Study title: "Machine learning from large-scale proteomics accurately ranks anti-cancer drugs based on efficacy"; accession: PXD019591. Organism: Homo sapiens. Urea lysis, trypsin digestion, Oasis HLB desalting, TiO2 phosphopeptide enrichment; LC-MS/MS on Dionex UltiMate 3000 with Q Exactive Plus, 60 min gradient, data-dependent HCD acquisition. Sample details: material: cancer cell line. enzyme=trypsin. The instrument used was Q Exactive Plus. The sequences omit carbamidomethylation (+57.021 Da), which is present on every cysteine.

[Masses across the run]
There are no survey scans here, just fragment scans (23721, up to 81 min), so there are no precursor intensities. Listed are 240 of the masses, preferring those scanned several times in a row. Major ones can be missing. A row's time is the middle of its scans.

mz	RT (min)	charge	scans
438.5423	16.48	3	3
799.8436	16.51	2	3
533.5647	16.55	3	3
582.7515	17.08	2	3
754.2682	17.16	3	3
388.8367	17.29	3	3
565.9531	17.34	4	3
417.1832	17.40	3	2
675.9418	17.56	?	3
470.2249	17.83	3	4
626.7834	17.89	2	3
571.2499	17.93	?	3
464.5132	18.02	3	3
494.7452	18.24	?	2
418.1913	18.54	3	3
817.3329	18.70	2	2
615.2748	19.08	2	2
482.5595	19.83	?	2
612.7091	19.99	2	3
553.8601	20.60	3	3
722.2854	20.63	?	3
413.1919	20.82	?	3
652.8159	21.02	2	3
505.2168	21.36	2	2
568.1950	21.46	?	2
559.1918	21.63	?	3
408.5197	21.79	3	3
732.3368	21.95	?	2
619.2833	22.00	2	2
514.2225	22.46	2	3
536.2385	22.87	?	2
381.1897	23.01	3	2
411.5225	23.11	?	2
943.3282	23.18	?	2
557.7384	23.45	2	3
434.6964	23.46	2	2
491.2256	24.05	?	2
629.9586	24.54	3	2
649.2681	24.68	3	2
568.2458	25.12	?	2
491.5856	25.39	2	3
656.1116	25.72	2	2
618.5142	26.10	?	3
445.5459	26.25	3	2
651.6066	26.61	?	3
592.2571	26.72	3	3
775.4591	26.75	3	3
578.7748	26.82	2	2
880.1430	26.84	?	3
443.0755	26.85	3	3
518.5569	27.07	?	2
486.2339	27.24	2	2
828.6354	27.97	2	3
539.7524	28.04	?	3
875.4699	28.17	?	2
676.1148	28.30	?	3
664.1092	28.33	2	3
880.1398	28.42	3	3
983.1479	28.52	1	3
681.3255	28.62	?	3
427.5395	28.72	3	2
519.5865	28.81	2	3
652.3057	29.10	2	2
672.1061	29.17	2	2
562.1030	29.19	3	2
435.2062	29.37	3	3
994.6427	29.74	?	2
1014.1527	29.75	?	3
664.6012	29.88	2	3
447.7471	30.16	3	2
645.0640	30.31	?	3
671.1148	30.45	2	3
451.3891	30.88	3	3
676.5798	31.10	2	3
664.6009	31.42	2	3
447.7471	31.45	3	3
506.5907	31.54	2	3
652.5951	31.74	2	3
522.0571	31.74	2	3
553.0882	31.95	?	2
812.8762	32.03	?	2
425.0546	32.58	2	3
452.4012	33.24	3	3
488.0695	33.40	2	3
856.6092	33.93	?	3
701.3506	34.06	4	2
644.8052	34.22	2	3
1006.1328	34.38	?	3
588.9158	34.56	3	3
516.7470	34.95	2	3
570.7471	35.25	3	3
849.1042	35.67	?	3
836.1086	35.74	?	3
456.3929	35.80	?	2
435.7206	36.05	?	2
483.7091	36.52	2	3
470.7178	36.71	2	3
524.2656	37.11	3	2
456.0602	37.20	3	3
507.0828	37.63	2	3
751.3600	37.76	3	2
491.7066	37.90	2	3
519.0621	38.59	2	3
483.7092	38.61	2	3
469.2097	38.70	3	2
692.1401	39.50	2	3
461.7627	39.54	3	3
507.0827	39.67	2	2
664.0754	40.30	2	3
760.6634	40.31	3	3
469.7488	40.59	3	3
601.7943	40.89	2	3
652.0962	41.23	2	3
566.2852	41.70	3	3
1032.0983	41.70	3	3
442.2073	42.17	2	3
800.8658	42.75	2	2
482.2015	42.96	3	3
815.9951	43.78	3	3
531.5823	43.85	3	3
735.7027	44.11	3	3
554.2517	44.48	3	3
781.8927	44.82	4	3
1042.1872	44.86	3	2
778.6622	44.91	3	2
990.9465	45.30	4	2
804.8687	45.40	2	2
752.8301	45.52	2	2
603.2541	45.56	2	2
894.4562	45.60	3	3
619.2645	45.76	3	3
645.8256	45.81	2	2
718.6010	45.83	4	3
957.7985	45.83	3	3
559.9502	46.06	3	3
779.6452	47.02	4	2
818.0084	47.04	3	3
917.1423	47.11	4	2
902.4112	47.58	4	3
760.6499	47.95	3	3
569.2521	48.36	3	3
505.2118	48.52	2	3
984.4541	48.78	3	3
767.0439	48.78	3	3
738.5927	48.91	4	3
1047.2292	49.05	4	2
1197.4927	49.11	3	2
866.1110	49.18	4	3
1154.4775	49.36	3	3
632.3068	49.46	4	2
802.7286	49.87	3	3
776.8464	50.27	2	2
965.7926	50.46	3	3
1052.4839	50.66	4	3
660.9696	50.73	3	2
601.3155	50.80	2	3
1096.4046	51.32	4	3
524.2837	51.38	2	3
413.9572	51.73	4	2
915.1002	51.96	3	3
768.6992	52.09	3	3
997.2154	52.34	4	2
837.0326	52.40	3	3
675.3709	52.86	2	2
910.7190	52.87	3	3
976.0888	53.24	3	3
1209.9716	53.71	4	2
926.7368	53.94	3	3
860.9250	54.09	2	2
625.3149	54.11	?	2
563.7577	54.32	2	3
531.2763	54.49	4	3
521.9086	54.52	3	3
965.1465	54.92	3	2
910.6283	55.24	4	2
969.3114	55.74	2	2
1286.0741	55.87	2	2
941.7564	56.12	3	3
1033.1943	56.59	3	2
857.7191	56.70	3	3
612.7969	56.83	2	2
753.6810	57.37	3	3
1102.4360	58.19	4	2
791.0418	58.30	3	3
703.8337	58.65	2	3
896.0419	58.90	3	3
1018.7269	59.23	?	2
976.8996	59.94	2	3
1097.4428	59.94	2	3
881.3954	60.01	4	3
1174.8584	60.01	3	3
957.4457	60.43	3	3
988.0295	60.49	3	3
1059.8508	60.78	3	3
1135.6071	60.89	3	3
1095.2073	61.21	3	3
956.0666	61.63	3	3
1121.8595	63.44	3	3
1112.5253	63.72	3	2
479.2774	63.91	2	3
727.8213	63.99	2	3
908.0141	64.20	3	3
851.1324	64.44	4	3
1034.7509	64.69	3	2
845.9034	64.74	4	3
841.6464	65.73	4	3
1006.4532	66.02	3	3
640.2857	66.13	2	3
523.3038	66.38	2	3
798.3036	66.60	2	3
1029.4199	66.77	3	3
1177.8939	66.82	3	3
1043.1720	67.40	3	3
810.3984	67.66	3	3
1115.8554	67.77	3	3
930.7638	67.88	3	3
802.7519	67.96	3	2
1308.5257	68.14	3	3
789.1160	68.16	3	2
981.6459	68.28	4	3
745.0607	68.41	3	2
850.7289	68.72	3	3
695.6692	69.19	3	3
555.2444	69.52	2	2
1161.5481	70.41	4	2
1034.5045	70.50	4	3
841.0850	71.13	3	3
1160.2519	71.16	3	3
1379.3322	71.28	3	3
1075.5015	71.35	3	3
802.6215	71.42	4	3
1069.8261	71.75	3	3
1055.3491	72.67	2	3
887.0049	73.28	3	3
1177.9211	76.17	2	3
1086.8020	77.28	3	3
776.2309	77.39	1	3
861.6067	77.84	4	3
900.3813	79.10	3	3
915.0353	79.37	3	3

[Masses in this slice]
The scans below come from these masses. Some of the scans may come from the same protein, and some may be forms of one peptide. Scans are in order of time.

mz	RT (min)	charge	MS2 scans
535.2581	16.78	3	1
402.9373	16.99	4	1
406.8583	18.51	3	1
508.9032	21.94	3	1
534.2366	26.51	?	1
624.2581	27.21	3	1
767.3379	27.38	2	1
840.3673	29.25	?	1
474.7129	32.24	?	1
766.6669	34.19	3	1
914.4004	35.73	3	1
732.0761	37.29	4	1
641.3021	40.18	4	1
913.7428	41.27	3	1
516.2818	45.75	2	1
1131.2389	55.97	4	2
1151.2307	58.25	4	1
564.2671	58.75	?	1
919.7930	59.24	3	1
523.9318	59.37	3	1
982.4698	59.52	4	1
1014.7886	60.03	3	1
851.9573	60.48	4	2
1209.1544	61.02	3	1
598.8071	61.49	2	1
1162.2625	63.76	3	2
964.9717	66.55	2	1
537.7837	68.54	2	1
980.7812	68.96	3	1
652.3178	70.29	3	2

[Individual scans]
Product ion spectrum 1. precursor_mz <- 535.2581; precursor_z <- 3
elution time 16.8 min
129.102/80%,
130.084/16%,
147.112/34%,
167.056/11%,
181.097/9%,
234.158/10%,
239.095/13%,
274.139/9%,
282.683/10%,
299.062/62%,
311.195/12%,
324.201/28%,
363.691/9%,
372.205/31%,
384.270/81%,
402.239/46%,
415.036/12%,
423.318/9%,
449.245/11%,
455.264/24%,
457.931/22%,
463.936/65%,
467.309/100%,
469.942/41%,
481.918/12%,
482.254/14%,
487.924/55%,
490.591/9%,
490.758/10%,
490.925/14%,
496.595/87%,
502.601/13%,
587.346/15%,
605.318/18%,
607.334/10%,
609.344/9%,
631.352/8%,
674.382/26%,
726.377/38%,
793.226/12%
Identified fragments:
  129.10 y1-H2O
  130.08 y1-NH3
  147.11 y1
  234.16 b4-H3PO4++
  274.14 b4-H2O++
  282.68 b5-H3PO4++
  372.21 y8-H3PO4++
  384.27 b3
  402.24 y4
  467.31 b4-H3PO4
  502.60 precursor-H3PO4+++
  587.35 y6
  674.38 y7
Likeliest peptide: VRKT(+79.97)PTS(+79.97)SGKPSAK
Assignment confidence: good, 85%
Alternative assignments: VRKT(+79.97)PT(+79.97)SSGKPSAK (speculative, 10%)
Too few site-determining ions to place the modification firmly.

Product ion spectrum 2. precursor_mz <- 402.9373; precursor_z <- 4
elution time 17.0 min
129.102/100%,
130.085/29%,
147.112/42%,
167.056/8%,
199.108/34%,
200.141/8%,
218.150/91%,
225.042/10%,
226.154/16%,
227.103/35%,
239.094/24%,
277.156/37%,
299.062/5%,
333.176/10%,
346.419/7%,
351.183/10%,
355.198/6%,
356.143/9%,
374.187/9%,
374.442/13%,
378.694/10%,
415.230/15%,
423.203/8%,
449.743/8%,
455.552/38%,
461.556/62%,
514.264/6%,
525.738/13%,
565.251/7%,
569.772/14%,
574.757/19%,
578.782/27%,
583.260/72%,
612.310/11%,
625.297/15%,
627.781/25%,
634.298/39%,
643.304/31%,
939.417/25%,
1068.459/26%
Identified fragments:
  129.10 y1-H2O
  130.09 y1-NH3
  147.11 y1
  200.14 y2-H2O
  218.15 y2
  226.15 b2
  277.16 y7+++
  333.18 y3
  355.20 b3
  356.14 internal-PEE
  415.23 y7++
  449.74 y8-H3PO4++
  514.26 y9-H3PO4++
  578.78 y10-H3PO4++
  612.31 internal-PRKDD
  643.30 y11-H3PO4++
Likeliest peptide: KPEEES(+79.97)PRKDDAK
Assignment confidence: firm, 99%

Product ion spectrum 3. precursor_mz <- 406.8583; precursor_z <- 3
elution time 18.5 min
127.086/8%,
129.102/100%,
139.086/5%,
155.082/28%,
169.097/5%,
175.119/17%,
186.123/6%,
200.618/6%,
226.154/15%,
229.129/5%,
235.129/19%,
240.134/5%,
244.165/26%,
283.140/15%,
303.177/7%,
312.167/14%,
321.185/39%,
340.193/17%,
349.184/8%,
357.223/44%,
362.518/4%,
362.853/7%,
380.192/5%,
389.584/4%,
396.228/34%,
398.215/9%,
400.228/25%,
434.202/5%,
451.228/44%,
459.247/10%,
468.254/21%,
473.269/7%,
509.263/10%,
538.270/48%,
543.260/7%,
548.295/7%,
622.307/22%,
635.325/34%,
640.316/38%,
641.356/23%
Identified fragments:
  169.10 b2-NH3
  175.12 y1
  186.12 b2
  200.62 y3++
  235.13 y4-H3PO4++
  283.14 internal-PGQ
  303.18 y2
  340.19 b4
  380.19 internal-PGQP
  400.23 y3
  451.23 b5-NH3
  468.25 b5
Likeliest peptide: KGPGQPSS(+79.97)PQR
Assignment confidence: good, 90%
Alternative assignments: KGPGQPS(+79.97)SPQR (speculative, 5%)
Too few site-determining ions to place the modification firmly.

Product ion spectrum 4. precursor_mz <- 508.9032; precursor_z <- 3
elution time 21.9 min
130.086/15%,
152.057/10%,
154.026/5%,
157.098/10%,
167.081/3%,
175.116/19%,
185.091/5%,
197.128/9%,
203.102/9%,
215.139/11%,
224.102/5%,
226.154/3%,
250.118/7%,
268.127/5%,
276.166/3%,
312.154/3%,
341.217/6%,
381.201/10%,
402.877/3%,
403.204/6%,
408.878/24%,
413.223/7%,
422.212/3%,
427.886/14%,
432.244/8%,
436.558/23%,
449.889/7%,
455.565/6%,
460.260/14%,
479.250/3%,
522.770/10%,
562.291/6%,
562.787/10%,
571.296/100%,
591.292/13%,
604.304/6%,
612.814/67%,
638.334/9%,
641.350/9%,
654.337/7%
Identified fragments:
  175.12 y1
  185.09 b2-H2O
  203.10 b2
  276.17 y2
  381.20 y9+++
  413.22 y3
  479.25 y7++
  522.77 y8++
  562.29 y9-H2O++
  562.79 y9-NH3++
  571.30 y9++
  612.81 y10-H3PO4++
  638.33 y5
Likeliest peptide: TTT(+79.97)PSRYPQHTR
Assignment confidence: firm, 98%

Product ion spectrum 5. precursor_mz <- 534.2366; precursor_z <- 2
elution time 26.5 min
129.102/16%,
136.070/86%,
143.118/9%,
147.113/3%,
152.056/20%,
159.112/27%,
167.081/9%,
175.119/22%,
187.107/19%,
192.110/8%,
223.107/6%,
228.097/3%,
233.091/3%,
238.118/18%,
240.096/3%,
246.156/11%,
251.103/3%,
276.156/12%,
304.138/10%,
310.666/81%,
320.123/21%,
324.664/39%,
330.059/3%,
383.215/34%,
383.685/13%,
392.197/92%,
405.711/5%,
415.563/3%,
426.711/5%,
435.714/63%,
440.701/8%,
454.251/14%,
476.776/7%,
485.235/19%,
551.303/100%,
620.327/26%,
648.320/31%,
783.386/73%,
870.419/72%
Identified fragments:
  159.11 a2
  175.12 y1
  187.11 b2
  223.11 internal-SY-CO
  233.09 internal-SY-H2O
  246.16 y2
  251.10 internal-SY
  276.16 y5++
  310.67 y6-H3PO4++
  383.22 y3
  392.20 y7-H3PO4++
  435.71 y8-H3PO4++
  454.25 y4
  551.30 y5
  620.33 y6-H3PO4
  783.39 y7-H3PO4
  870.42 y8-H3PO4
Likeliest peptide: VSYS(+79.97)PAHAR
Assignment confidence: firm, 99%

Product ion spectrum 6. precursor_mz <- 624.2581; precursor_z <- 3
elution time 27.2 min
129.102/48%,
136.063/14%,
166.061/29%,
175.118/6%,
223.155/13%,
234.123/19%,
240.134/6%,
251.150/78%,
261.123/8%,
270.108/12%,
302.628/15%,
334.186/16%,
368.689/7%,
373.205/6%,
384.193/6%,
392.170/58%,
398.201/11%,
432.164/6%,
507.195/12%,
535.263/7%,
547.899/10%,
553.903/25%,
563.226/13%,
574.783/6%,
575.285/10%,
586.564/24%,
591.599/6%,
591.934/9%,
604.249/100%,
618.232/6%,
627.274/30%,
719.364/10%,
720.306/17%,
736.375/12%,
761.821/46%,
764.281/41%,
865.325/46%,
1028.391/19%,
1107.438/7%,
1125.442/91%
Identified fragments:
  175.12 y1
  223.16 a2
  251.15 b2
  261.12 internal-PY
  302.63 y5++
  334.19 b3-H3PO4
  373.21 b7-H3PO4++
  392.17 y3
  432.16 b3
  507.20 y4
  563.23 y9++
  586.56 y14+++
  591.60 precursor-H3PO4+++
  591.93 precursor-H3PO4+++ isotope
  604.25 y5
  618.23 b5
  627.27 y10++
  720.31 y12++
  761.82 y13-H3PO4++
  764.28 y6
  865.33 y7
  1028.39 y8
  1107.44 y9-H2O
  1125.44 y9
Likeliest peptide: IHT(+79.97)GEKPYTCPDCGR
Assignment confidence: firm, 99%

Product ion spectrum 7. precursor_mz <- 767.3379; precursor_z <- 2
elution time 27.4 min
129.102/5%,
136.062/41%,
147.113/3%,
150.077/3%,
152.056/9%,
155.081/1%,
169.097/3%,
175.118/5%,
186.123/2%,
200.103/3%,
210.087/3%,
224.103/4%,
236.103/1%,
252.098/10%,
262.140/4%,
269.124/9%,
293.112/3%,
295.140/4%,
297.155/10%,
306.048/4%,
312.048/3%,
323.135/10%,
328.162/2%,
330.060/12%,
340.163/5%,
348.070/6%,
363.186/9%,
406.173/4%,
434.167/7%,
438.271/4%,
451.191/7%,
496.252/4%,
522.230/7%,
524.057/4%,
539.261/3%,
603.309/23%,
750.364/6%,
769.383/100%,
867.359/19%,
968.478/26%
Identified fragments:
  155.08 internal-GP
  169.10 internal-PA
  175.12 y1
  200.10 internal-AQ
  252.10 b3-NH3
  269.12 b3
  297.16 internal-PAQ
  323.14 b4-NH3
  328.16 internal-QAQ
  340.16 b4
  451.19 b5-NH3
  496.25 internal-PAQAQ
  522.23 b6-NH3
  539.26 b6
  603.31 y5
  769.38 y7-H3PO4
  867.36 y7
  968.48 y9-H3PO4
Likeliest peptide: NGPAQAQPS(+79.97)PTTER
Assignment confidence: firm, 98%

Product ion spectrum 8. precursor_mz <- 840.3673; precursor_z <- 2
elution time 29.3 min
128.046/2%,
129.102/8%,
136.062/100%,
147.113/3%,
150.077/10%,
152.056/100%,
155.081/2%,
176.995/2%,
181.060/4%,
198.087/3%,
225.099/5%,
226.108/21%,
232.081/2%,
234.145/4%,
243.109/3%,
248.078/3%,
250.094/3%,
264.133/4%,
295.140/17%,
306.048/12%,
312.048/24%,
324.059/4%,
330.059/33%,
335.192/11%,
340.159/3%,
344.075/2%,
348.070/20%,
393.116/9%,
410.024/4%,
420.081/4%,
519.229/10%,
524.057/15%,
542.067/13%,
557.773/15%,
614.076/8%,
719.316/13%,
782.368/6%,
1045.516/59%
Identified fragments:
  129.10 y1-H2O
  147.11 y1
  225.10 b2-H2O
  234.15 y2
  243.11 b2
  335.19 y3
  340.16 b3
  393.12 internal-PQS(+79.97)
  557.77 y11-H3PO4++
  719.32 y13++
  1045.52 y10
Likeliest peptide: QNPQS(+79.97)PPQDSSVTSK
Assignment confidence: firm, 99%

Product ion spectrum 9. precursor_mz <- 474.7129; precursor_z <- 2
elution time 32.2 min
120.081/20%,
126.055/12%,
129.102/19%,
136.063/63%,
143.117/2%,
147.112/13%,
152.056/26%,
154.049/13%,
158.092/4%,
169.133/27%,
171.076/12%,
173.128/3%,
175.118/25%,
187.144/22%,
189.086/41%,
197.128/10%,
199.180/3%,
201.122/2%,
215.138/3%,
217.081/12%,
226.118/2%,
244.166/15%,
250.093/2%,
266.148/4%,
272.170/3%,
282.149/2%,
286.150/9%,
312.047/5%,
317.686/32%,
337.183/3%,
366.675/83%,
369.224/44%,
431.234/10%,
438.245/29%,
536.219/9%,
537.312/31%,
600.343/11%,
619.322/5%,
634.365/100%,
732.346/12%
Identified fragments:
  158.09 y1-NH3
  169.13 internal-PV-CO
  175.12 y1
  189.09 a2
  197.13 internal-PV
  217.08 b2
  272.17 y2
  317.69 y6-H3PO4++
  366.68 y6++
  369.22 y3
  438.25 y4-H3PO4
  536.22 y4
  537.31 y5-H3PO4
  634.37 y6-H3PO4
  732.35 y6
Likeliest peptide: SEPVS(+79.97)PPR
Assignment confidence: firm, 99%

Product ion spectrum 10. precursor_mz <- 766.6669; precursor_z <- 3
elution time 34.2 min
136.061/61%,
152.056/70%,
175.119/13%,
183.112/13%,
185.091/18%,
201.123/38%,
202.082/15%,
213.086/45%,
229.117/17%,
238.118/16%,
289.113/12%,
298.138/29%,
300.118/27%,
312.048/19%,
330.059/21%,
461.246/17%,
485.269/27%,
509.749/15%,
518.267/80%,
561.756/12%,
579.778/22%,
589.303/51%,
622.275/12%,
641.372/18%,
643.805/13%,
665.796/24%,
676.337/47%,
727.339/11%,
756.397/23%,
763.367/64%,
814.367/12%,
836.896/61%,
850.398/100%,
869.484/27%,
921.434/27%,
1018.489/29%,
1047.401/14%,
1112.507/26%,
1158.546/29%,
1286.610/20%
Identified fragments:
  175.12 y1
  185.09 internal-SP
  201.12 a2
  202.08 internal-GGS
  213.09 internal-PD
  229.12 b2
  298.14 b3-H2O
  300.12 internal-SPD
  461.25 y5
  509.75 y12++
  518.27 y6
  579.78 y14-H3PO4++
  589.30 y7
  643.81 y16-H3PO4++
  676.34 y8
  763.37 y9
  836.90 y20-H3PO4++
  850.40 y10
  921.43 y11
  1018.49 y12
  1158.55 y14-H3PO4
  1286.61 y16-H3PO4
Likeliest peptide: EVSPDPSTTGAAS(+79.97)PASSSAGGSAAR
Assignment confidence: firm, 99%

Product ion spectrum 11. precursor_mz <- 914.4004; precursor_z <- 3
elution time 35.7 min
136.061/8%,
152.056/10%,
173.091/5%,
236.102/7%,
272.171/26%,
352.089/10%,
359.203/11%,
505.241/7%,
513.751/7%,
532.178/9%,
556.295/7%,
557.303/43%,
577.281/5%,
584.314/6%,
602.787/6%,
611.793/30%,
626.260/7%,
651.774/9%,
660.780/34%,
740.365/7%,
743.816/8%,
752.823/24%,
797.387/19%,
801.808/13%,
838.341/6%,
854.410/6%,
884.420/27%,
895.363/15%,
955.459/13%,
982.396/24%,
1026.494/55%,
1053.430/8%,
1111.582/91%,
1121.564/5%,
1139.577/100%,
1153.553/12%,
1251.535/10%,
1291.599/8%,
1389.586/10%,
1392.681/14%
Identified fragments:
  173.09 b2
  272.17 y2
  352.09 internal-PSS(+79.97)
  359.20 y3
  505.24 b11-NH3++
  513.75 b11++
  557.30 y5
  577.28 y13-H3PO4++
  584.31 b6
  660.78 y14-H3PO4++
  740.37 y8-H3PO4
  752.82 y16-H3PO4++
  797.39 y9-H3PO4
  801.81 y16++
  838.34 y8
  884.42 y10-H3PO4
  895.36 y9
  955.46 y11-H3PO4
  982.40 y10
  1026.49 b11
  1053.43 y11
  1111.58 a12
  1121.56 b12-H2O
  1139.58 b12
  1153.55 y13-H3PO4
  1251.54 y13
  1392.68 b15-H3PO4
Likeliest peptide: ATASPRPSSGNIPSS(+79.97)PTASGGGS(+79.97)PTSPR
Assignment confidence: good, 85%
Alternative assignments: another sequence or form (speculative, 15%)

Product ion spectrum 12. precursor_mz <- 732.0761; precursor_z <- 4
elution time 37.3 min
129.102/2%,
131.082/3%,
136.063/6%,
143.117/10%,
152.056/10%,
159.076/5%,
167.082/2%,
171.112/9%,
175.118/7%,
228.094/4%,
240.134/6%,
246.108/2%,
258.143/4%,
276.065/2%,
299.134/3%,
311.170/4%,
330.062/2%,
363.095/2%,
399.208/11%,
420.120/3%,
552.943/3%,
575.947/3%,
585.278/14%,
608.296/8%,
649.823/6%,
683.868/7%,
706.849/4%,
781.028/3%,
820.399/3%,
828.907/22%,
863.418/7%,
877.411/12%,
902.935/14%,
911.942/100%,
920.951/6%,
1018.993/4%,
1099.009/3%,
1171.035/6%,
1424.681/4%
Identified fragments:
  131.08 internal-AS-CO
  143.12 a2
  159.08 internal-AS
  171.11 b2
  175.12 y1
  240.13 b3-H2O
  246.11 internal-SAS
  258.14 b3
  276.07 internal-CD
  311.17 b4-H2O
  363.10 internal-SCD
  399.21 y3
  420.12 internal-GSCD
  552.94 y14+++
  649.82 y11++
  706.85 y12++
  820.40 y14-NH3++
  828.91 y14++
  863.42 y15-H3PO4++
  911.94 y16-H3PO4++
  1018.99 y18-H3PO4++
  1099.01 y19-H3PO4++
  1171.04 y21-H3PO4++
Likeliest peptide: VASASAGSCDVPS(+79.97)PFNHRPGSHLDSHR
Assignment confidence: good, 90%

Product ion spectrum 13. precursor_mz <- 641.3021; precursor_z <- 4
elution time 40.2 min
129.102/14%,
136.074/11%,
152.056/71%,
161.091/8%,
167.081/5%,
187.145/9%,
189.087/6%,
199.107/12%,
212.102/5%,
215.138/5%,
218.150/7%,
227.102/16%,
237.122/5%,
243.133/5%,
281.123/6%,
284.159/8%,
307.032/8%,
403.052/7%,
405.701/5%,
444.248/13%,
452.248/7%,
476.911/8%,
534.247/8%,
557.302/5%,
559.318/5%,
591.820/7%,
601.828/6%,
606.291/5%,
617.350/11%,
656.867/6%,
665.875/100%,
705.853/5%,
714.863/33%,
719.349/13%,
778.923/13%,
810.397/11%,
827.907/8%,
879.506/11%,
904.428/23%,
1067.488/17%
Identified fragments:
  129.10 y1-H2O
  161.09 a2
  189.09 b2
  199.11 internal-PE-CO
  212.10 internal-PN
  215.14 internal-LE-CO
  218.15 y2
  227.10 internal-PE
  243.13 internal-LE
  284.16 b3-H2O
  444.25 y4
  452.25 internal-PPEK
  476.91 y12+++
  617.35 y11-H3PO4++
  665.88 y12-H3PO4++
  705.85 y12-H2O++
  714.86 y12++
  778.92 y14-H3PO4++
  810.40 b8-H3PO4
  827.91 y14++
  879.51 y8-H3PO4
Likeliest peptide: TSLEVS(+79.97)PNPEPPEKPVRT(+79.97)PEAK
Assignment confidence: good, 85%
Alternative assignments: another sequence or form (speculative, 15%)

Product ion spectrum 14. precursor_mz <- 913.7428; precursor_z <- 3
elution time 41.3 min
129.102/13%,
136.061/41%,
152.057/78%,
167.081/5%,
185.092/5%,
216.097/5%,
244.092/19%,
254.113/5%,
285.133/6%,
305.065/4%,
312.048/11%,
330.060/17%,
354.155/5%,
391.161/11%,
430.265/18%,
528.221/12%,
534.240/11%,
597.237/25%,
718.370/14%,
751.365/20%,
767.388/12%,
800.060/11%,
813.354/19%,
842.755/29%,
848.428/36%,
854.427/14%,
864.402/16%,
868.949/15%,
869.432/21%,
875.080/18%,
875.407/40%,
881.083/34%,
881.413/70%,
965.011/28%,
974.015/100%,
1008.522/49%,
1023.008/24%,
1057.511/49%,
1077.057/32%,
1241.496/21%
Identified fragments:
  129.10 y1-H2O
  216.10 a2
  244.09 b2
  391.16 b3
  430.27 y4
  528.22 b4
  597.24 b5-H3PO4
  864.40 b8-H3PO4
  868.95 y16-H3PO4++
  881.08 precursor-H3PO4+++
  881.41 precursor-H3PO4+++ isotope
  974.02 y18-H3PO4++
  1023.01 y18++
  1057.51 y19-H3PO4++
Likeliest peptide: NEFHS(+79.97)PIGLTRPSPDERES(+79.97)PSVK
Assignment confidence: tentative, 60%
Alternative assignments: NEFHS(+79.97)PIGLTRPS(+79.97)PDERESPSVK (speculative, 20%); NEFHS(+79.97)PIGLT(+79.97)RPSPDERESPSVK (speculative, 5%); another sequence or form (speculative, 15%)
Too few site-determining ions to place the modification firmly.

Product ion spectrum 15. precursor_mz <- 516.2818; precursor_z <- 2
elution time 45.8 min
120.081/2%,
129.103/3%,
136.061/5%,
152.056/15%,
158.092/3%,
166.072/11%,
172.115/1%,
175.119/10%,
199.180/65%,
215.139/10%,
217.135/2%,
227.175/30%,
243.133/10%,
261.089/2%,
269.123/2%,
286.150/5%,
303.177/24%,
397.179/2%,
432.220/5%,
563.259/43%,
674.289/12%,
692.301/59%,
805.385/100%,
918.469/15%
Identified fragments:
  158.09 y1-NH3
  175.12 y1
  199.18 a2
  215.14 internal-IE-CO
  227.18 b2
  243.13 internal-IE
  261.09 internal-EM
  286.15 y2-NH3
  303.18 y2
  432.22 y3
  563.26 y4
  674.29 y5-H2O
  692.30 y5
  805.39 y6
  918.47 y7
Likeliest peptide: LLIEMEQR
Assignment confidence: firm, 99%

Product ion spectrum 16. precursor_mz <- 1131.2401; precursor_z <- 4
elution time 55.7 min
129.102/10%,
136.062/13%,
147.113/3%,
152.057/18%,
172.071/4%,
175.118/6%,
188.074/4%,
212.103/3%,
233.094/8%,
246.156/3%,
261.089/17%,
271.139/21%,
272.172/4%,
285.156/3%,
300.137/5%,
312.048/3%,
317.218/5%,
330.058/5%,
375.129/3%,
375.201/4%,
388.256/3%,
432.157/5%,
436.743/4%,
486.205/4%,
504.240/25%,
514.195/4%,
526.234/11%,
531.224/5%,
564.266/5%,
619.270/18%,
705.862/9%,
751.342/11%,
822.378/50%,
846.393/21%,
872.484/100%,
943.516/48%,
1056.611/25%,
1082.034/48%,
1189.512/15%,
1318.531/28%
Identified fragments:
  175.12 y1
  233.09 a2
  246.16 y2
  261.09 b2
  271.14 internal-NGV
  285.16 internal-LGN
  375.13 b3
  375.20 y3
  432.16 b4
  504.24 y4
  514.20 b5-NH3
  531.22 b5
  619.27 y5
  846.39 y7
  1189.51 y10
  1318.53 y11
Likeliest peptide: MENGVLGNALEGVHVEEEEGEKTEDES(+79.97)LVENNDNIDEEAR
Assignment confidence: tentative, 60%
Alternative assignments: MENGVLGNALEGVHVEEEEGEKT(+79.97)EDESLVENNDNIDEEAR (speculative, 25%)
Too few site-determining ions to place the modification firmly.

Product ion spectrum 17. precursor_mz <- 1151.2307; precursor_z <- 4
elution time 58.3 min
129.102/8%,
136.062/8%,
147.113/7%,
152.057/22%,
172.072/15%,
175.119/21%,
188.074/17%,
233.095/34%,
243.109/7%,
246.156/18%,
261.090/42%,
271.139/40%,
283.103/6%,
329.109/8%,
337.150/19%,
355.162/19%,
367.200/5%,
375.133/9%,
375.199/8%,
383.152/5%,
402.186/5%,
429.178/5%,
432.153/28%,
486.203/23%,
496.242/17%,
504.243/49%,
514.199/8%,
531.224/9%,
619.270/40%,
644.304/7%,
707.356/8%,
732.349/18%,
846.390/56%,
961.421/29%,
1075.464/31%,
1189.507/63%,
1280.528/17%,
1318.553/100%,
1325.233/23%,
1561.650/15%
Identified fragments:
  172.07 internal-NG
  175.12 y1
  233.10 a2
  243.11 internal-GNA
  246.16 y2
  261.09 b2
  271.14 internal-NGV
  375.13 b3
  375.20 y3
  432.15 b4
  504.24 y4
  514.20 b5-NH3
  531.22 b5
  619.27 y5
  644.30 b6
  732.35 y6
  846.39 y7
  961.42 y8
  1075.46 y9
  1189.51 y10
  1318.55 y11
Likeliest peptide: MENGVLGNALEGVHVEEEEGEKT(+79.97)EDES(+79.97)LVENNDNIDEEAR
Assignment confidence: good, 90%

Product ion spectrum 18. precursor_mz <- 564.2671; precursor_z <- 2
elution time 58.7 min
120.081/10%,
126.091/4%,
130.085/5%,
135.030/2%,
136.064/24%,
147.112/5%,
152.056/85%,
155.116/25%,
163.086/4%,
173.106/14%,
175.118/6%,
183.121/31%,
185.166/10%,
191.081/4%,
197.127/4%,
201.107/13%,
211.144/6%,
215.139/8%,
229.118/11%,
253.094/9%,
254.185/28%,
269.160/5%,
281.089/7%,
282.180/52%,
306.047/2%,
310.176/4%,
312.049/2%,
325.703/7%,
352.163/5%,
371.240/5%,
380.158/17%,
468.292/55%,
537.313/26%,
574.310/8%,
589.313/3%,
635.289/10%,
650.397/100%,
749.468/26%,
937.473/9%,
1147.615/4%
Identified fragments:
  175.12 y1
  197.13 internal-PV
  253.09 a2
  269.16 y5-H3PO4++
  281.09 b2
  282.18 b3-H3PO4
  325.70 y6-H3PO4++
  352.16 a3
  371.24 y3
  380.16 b3
  468.29 y4
  537.31 y5-H3PO4
  635.29 y5
  650.40 y6-H3PO4
  749.47 y7-H3PO4
Likeliest peptide: S(+79.97)LVIS(+79.97)PPVR
Assignment confidence: firm, 99%

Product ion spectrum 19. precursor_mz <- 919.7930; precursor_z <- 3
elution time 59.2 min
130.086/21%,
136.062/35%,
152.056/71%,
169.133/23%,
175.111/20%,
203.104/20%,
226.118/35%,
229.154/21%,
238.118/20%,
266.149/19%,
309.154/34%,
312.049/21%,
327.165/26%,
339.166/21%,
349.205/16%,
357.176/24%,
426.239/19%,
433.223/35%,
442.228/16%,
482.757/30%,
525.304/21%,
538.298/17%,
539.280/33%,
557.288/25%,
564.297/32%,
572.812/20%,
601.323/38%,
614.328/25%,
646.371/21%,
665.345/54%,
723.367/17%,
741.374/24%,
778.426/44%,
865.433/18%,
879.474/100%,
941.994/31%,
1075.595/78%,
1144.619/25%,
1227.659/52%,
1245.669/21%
Identified fragments:
  130.09 y1-NH3
  175.11 y3++
  203.10 b2
  226.12 internal-PQ
  309.15 internal-PQT-H2O
  327.17 internal-PQT
  349.21 y3
  357.18 internal-TPSA
  525.30 internal-PQTVV
  538.30 y10++
  557.29 internal-PSATSL
  564.30 y5
  572.81 y11-H3PO4++
  665.35 y6
  741.37 b8-H2O
  778.43 y7
  879.47 y8
  1075.60 y10
  1144.62 y11-H3PO4
  1245.67 y12-H3PO4
Likeliest peptide: TTPSATSLPQTVVMTS(+79.97)PVTLTSQTTK
Assignment confidence: good, 90%

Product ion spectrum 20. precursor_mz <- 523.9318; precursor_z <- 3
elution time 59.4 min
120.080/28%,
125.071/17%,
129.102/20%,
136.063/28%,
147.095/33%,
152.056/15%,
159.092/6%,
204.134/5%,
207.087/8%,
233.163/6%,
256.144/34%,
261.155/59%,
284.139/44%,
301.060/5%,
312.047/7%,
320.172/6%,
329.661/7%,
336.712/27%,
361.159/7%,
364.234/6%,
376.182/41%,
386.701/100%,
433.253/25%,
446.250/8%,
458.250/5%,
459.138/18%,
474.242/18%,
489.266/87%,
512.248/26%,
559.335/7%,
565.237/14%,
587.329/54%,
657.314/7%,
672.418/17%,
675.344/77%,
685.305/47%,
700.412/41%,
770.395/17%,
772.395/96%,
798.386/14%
Identified fragments:
  129.10 y1-H2O
  159.09 immonium W
  204.13 y2
  256.14 internal-PW-CO
  261.16 y3
  284.14 internal-PW
  329.66 y6-NH3++
  364.23 b3
  376.18 y4
  386.70 y7++
  433.25 b4-H3PO4
  459.14 internal-HS(+79.97)PG
  489.27 y5
  512.25 internal-PWLD
  587.33 b6-H3PO4
  657.31 a6
  675.34 y6
  685.31 b6
  700.41 b7-H3PO4
  770.40 a7
  772.40 y7
  798.39 b7
Likeliest peptide: LLHS(+79.97)PGLPWLDGGK
Assignment confidence: firm, 99%

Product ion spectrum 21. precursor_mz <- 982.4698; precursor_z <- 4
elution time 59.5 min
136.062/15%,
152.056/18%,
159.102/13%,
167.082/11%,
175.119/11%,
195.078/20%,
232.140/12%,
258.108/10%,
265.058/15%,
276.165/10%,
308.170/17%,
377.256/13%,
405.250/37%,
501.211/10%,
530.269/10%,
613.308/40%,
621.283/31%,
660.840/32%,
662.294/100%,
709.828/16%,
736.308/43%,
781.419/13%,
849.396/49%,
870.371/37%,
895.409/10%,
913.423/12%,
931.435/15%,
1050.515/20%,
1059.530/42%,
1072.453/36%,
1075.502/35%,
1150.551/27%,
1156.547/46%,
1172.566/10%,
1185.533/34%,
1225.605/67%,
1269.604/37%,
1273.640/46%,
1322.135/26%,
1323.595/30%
Identified fragments:
  175.12 y1
  258.11 internal-QE
  265.06 internal-PS(+79.97)
  276.17 y2
  405.25 internal-PPPL
  530.27 y9++
  613.31 y11-H3PO4++
  621.28 y5
  662.29 y11++
  736.31 y6
  849.40 y7
  913.42 b9-H2O
  931.44 b9
  1059.53 y9
  1150.55 y21-H3PO4++
  1225.61 y11-H3PO4
Likeliest peptide: ALDEVTSSQPPPLPPPPPPAQETQEPS(+79.97)PILDSEETR
Assignment confidence: good, 90%

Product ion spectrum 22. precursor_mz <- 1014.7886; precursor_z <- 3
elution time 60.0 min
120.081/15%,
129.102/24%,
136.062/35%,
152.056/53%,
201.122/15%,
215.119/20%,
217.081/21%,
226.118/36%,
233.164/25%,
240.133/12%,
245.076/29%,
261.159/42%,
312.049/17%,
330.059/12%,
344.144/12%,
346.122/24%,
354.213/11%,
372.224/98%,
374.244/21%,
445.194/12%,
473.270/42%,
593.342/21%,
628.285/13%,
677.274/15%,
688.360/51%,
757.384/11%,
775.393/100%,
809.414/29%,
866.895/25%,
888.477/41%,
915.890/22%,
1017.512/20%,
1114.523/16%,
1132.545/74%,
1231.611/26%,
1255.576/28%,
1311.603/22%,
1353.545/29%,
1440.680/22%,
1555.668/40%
Identified fragments:
  129.10 y1-H2O
  201.12 internal-LS
  217.08 internal-TD
  226.12 internal-PQ
  245.08 internal-DE
  344.14 internal-EVD
  346.12 internal-TDE
  354.21 y3-H2O
  372.22 y3
  445.19 internal-DITD
  473.27 y4
  628.29 b11-H3PO4++
  677.27 b11++
  688.36 y6
  757.38 y7-H2O
  775.39 y7
  888.48 y8
  1017.51 y9
  1132.55 y10
  1231.61 y11
  1255.58 b11-H3PO4
  1353.55 b11
Likeliest peptide: IEKLS(+79.97)DDEEVDITDEVDELSSQTPQK
Assignment confidence: good, 90%

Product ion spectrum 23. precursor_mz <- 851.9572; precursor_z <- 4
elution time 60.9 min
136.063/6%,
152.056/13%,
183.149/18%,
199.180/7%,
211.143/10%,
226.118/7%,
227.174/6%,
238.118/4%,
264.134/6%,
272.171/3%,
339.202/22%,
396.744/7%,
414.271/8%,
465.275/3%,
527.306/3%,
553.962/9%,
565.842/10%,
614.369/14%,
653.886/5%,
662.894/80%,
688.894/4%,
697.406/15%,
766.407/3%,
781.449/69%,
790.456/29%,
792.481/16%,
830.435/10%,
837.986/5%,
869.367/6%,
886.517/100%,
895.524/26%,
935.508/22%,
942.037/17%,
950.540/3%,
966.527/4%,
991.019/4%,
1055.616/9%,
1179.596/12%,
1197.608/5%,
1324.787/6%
Identified fragments:
  183.15 internal-PL-CO
  199.18 a2
  211.14 internal-PL
  226.12 internal-PQ
  227.17 b2
  272.17 y2
  339.20 internal-PLQ
  396.74 y7++
  553.96 y15+++
  565.84 y10++
  614.37 y11++
  662.89 y12++
  697.41 y13-H3PO4++
  766.41 b7
  781.45 y15-H3PO4++
  792.48 y7
  830.44 y15++
  837.99 y16-H3PO4++
  886.52 y17-H3PO4++
  935.51 y17++
  950.54 y18-H3PO4++
  966.53 b9
  991.02 y18-NH3++
  1055.62 y20-H3PO4++
  1179.60 b12-H2O
  1197.61 b12
  1324.79 y12
Likeliest peptide: ILEGPQQSLSGSPLQPIPAS(+79.97)PPPQIPPGLRPR
Assignment confidence: good, 90%

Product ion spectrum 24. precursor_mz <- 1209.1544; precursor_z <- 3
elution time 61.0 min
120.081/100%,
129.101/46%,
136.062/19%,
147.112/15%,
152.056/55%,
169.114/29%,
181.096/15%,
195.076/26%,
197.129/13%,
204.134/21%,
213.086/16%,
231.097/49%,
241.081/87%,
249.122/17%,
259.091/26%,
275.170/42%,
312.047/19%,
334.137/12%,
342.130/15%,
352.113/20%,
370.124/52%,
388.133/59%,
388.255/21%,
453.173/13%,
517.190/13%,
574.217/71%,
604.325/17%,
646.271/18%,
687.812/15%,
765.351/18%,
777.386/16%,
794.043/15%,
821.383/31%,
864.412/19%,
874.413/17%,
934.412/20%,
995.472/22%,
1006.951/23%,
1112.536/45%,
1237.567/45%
Identified fragments:
  120.08 immonium F
  129.10 y1-H2O
  147.11 y1
  204.13 y2
  231.10 a2
  241.08 b2-H2O
  259.09 b2
  275.17 y3
  334.14 internal-EFG
  370.12 b3-H2O
  388.13 b3
  388.26 y4
  517.19 b4-H2O
  574.22 b5-H2O
  604.33 y6
  687.81 y12++
  821.38 y15-H3PO4++
  864.41 y8
  995.47 y9
  1006.95 y19-H3PO4++
  1237.57 y11
Likeliest peptide: EEEFGVDDSYSEQGAQDS(+79.97)PTHLEMMESELAGK
Assignment confidence: good, 85%
Alternative assignments: another sequence or form (speculative, 15%)

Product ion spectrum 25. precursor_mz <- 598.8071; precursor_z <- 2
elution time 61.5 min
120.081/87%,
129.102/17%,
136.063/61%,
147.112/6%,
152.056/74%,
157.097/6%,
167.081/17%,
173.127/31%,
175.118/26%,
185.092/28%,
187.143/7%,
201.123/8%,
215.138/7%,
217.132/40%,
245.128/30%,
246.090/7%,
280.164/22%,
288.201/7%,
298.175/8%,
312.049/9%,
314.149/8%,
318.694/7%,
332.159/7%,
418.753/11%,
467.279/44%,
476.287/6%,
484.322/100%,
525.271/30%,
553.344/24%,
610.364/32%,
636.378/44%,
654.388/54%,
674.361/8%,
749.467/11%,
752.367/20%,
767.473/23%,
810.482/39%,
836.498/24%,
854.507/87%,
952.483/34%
Identified fragments:
  120.08 immonium F
  157.10 internal-PS-CO
  167.08 internal-PS-H2O
  173.13 internal-SL-CO
  175.12 y1
  185.09 internal-PS
  187.14 internal-LT-CO
  201.12 internal-SL
  215.14 internal-LT
  217.13 a2
  245.13 b2
  280.16 internal-PSL-H2O
  288.20 y2
  298.18 internal-PSL
  314.15 b3-H2O
  332.16 b3
  476.29 y9-H3PO4++
  484.32 y4
  525.27 y9++
  553.34 y5-H3PO4
  654.39 y6-H3PO4
  752.37 y6
  767.47 y7-H3PO4
  854.51 y8-H3PO4
  952.48 y8
Likeliest peptide: FPSLTS(+79.97)PVLR
Assignment confidence: firm, 98%

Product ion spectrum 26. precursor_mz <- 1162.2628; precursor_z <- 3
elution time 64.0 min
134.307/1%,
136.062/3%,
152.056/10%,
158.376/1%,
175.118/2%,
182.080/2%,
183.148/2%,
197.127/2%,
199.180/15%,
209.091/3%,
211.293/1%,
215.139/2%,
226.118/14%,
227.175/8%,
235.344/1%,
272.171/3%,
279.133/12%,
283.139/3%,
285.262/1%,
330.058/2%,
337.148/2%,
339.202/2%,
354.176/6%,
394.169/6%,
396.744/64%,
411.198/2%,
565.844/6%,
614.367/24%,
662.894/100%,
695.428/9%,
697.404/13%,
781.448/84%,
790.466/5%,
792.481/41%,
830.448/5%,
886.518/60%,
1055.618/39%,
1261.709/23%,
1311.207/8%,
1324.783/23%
Identified fragments:
  175.12 y1
  199.18 a2
  226.12 internal-PQ
  227.18 b2
  272.17 y2
  283.14 internal-GPQ
  339.20 internal-PLQ
  354.18 internal-PQQ
  396.74 y7++
  411.20 internal-GPQQ
  565.84 y10++
  614.37 y11++
  662.89 y12++
  695.43 y6
  697.40 y13-H3PO4++
  781.45 y15-H3PO4++
  792.48 y7
  886.52 y17-H3PO4++
  1055.62 y20-H3PO4++
  1311.21 y25-H3PO4++
  1324.78 y12
Likeliest peptide: ILEGPQQSLSGS(+79.97)PLQPIPAS(+79.97)PPPQIPPGLRPR
Assignment confidence: tentative, 50%
Alternative assignments: ILEGPQQS(+79.97)LSGSPLQPIPAS(+79.97)PPPQIPPGLRPR (speculative, 20%); ILEGPQQSLS(+79.97)GSPLQPIPAS(+79.97)PPPQIPPGLRPR (speculative, 20%)
Too few site-determining ions to place the modification firmly.

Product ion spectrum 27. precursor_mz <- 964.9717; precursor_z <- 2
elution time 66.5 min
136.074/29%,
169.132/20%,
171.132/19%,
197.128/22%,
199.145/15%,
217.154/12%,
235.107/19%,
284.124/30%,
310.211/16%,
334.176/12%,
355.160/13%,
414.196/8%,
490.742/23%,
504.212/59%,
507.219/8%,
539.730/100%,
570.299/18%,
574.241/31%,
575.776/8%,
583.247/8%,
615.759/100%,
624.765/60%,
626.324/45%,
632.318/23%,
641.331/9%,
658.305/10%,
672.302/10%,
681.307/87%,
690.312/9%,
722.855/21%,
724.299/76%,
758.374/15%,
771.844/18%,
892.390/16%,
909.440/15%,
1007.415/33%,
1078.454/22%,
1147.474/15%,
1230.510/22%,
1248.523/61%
Identified fragments:
  136.07 immonium Y
  199.15 y2-H2O
  217.15 y2
  235.11 internal-YA
  284.12 internal-ADP
  334.18 internal-YAV
  355.16 internal-ADPA
  490.74 b10-H3PO4++
  504.21 b9++
  539.73 b10++
  574.24 b11-H2O++
  583.25 b11++
  624.77 b12-H2O++
  626.32 b6-H3PO4
  681.31 b13-H2O++
  690.31 b13++
  722.86 b14-H3PO4++
  724.30 b6
  758.37 b15-H3PO4++
  771.84 b14++
  892.39 b8
  909.44 b9-H3PO4
  1007.42 b9
  1078.45 b10
  1147.47 b11-H2O
  1248.52 b12-H2O
Likeliest peptide: RLS(+79.97)TADPADASTIYAVVV
Assignment confidence: tentative, 60%
Alternative assignments: RLST(+79.97)ADPADASTIYAVVV (tentative, 40%)
Too few site-determining ions to place the modification firmly.

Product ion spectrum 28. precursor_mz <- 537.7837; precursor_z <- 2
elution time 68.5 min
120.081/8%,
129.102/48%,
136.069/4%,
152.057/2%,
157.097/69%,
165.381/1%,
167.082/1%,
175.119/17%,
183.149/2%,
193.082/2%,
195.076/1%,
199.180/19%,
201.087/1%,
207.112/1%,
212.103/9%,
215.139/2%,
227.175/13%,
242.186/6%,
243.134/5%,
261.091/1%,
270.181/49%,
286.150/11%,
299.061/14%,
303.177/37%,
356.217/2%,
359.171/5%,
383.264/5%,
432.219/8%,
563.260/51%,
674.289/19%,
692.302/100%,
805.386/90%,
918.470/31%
Compared with scan 15, the neutral mass is about 43.00 Da heavier. Shared peaks include scan 15's y1, y2, y3, y4, y5, y6 and y7. Shifted by that mass: that scan's b2 to 270.18.
Identified fragments:
  129.10 a1
  157.10 b1
  175.12 y1
  199.18 internal-LI-CO
  215.14 internal-IE-CO
  227.18 internal-LI
  242.19 a2
  243.13 internal-IE
  261.09 internal-EM
  270.18 b2
  286.15 y2-NH3
  303.18 y2
  356.22 internal-LIE
  383.26 b3
  432.22 y3
  563.26 y4
  674.29 y5-H2O
  692.30 y5
  805.39 y6
  918.47 y7
Likeliest peptide: (+43.01)-LLIEMEQR
Assignment confidence: good, 90%

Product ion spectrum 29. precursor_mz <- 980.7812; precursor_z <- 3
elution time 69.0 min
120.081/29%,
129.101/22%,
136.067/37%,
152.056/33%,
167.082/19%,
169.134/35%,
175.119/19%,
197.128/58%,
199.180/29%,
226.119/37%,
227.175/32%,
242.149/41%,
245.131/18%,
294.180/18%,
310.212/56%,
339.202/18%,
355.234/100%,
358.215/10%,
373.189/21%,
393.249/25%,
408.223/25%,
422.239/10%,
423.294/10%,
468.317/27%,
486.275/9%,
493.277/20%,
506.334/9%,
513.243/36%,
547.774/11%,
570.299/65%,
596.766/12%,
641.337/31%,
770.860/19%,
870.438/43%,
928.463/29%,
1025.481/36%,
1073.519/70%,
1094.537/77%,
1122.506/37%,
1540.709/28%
Identified fragments:
  120.08 immonium F
  129.10 y1-H2O
  199.18 a2
  227.18 b2
  294.18 y2
  339.20 internal-PQL
  355.23 b3
  373.19 internal-QLM
  422.24 y4
  468.32 b4
  486.28 internal-LQLM
  493.28 y5
  547.77 y11-H3PO4++
  596.77 y11++
  770.86 y15-H3PO4++
  928.46 y9
  1094.54 y11-H3PO4
  1122.51 y21-H3PO4++
  1540.71 y15-H3PO4
Likeliest peptide: ILQLMPQLS(+79.97)PTPSMMPS(+79.97)PNSHAAGFK
Assignment confidence: tentative, 60%
Alternative assignments: ILQLMPQLSPT(+79.97)PSMMPS(+79.97)PNSHAAGFK (speculative, 25%)
Too few site-determining ions to place the modification firmly.

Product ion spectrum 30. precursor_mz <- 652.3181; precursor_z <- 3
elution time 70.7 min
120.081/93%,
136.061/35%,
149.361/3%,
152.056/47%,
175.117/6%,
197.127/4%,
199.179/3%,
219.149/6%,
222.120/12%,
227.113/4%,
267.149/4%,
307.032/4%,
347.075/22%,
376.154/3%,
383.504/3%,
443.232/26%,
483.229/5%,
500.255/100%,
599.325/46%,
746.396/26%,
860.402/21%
Identified fragments:
  120.08 immonium F
  175.12 y1
  199.18 a2
  222.12 y4++
  376.15 internal-LDM(+15.99)
  443.23 y4
  483.23 y5-NH3
  500.26 y5
  599.33 y6
  746.40 y7
  860.40 b7
Likeliest peptide: LLDM(+15.99)ELEMAFFVGPGNR
Assignment confidence: fair, 80%
Alternative assignments: LLDMELEM(+15.99)AFFVGPGNR (speculative, 10%)
Too few site-determining ions to place the modification firmly.

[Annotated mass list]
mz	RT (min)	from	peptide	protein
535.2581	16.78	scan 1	VRKT(+79.97)PTS(+79.97)SGKPSAK (site uncertain)	TOP2B
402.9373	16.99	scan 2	KPEEES(+79.97)PRKDDAK	NASP
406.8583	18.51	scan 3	KGPGQPSS(+79.97)PQR (site uncertain)	CD2BP2
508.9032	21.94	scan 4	TTT(+79.97)PSRYPQHTR	MEF2C
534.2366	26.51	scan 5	VSYS(+79.97)PAHAR	GATA2
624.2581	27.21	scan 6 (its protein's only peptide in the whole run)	IHT(+79.97)GEKPYTCPDCGR	ZNF787 (rests on one peptide)
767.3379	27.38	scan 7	NGPAQAQPS(+79.97)PTTER	BIN2
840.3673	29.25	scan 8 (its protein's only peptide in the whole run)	QNPQS(+79.97)PPQDSSVTSK	HDAC6 (rests on one peptide)
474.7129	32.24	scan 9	SEPVS(+79.97)PPR	MEF2C
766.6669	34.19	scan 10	EVSPDPSTTGAAS(+79.97)PASSSAGGSAAR	GATA2
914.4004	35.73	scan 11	ATASPRPSSGNIPSS(+79.97)PTASGGGS(+79.97)PTSPR	BIN2
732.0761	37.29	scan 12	VASASAGSCDVPS(+79.97)PFNHRPGSHLDSHR	DBN1
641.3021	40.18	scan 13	TSLEVS(+79.97)PNPEPPEKPVRT(+79.97)PEAK	BIN2
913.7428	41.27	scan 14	NEFHS(+79.97)PIGLTRPSPDERES(+79.97)PSVK (site uncertain)	MEF2C
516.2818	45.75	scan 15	LLIEMEQR	CKB
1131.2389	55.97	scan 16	MENGVLGNALEGVHVEEEEGEKTEDES(+79.97)LVENNDNIDEEAR (site uncertain)	NASP
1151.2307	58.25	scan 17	MENGVLGNALEGVHVEEEEGEKT(+79.97)EDES(+79.97)LVENNDNIDEEAR	NASP
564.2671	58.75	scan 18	S(+79.97)LVIS(+79.97)PPVR	BIN2
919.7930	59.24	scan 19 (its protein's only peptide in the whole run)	TTPSATSLPQTVVMTS(+79.97)PVTLTSQTTK	ATF1 (rests on one peptide)
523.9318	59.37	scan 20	LLHS(+79.97)PGLPWLDGGK	GATA2
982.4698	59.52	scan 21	ALDEVTSSQPPPLPPPPPPAQETQEPS(+79.97)PILDSEETR	DBN1
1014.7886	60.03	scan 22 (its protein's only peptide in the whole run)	IEKLS(+79.97)DDEEVDITDEVDELSSQTPQK	MYSM1 (rests on one peptide)
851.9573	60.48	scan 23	ILEGPQQSLSGSPLQPIPAS(+79.97)PPPQIPPGLRPR	POLR1G
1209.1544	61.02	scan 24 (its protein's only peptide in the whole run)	EEEFGVDDSYSEQGAQDS(+79.97)PTHLEMMESELAGK	AKAP9 (rests on one peptide)
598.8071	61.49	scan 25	FPSLTS(+79.97)PVLR	NHSL2
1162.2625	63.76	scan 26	ILEGPQQSLSGS(+79.97)PLQPIPAS(+79.97)PPPQIPPGLRPR (site uncertain)	POLR1G
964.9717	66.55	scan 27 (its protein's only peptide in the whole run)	RLS(+79.97)TADPADASTIYAVVV (site uncertain)	MPIG6B (rests on one peptide)
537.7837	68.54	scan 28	(+43.01)-LLIEMEQR	CKB
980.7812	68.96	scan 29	ILQLMPQLS(+79.97)PTPSMMPS(+79.97)PNSHAAGFK (site uncertain)	TCF20
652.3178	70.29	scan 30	LLDM(+15.99)ELEMAFFVGPGNR (site uncertain)	FAH

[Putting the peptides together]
- Scans 2, 16 and 17: 2 peptides of Nuclear autoantigenic sperm protein (NASP, P49321). These scans cover residues 101-140 and 721-733 of its 788 residues.
- Scans 4, 9 and 14: 3 peptides of Myocyte-specific enhancer factor 2C (MEF2C, Q06413). These scans cover residues 392-399, 402-413 and 441-463 of its 473 residues.
- Scans 5, 10 and 20: 3 peptides of Endothelial transcription factor GATA-2 (GATA2, P23769). These scans cover residues 70-78, 89-102 and 180-204 of its 480 residues.
- Scans 7, 11, 13 and 18: 4 peptides of Bridging integrator 2 (BIN2, Q9UBW5). These scans cover residues 259-267, 341-354, 422-449 and 461-482 of its 565 residues.
- Scans 12 and 21: 2 peptides of Drebrin (DBN1, Q16643). These scans cover residues 300-326 and 355-390 of its 649 residues.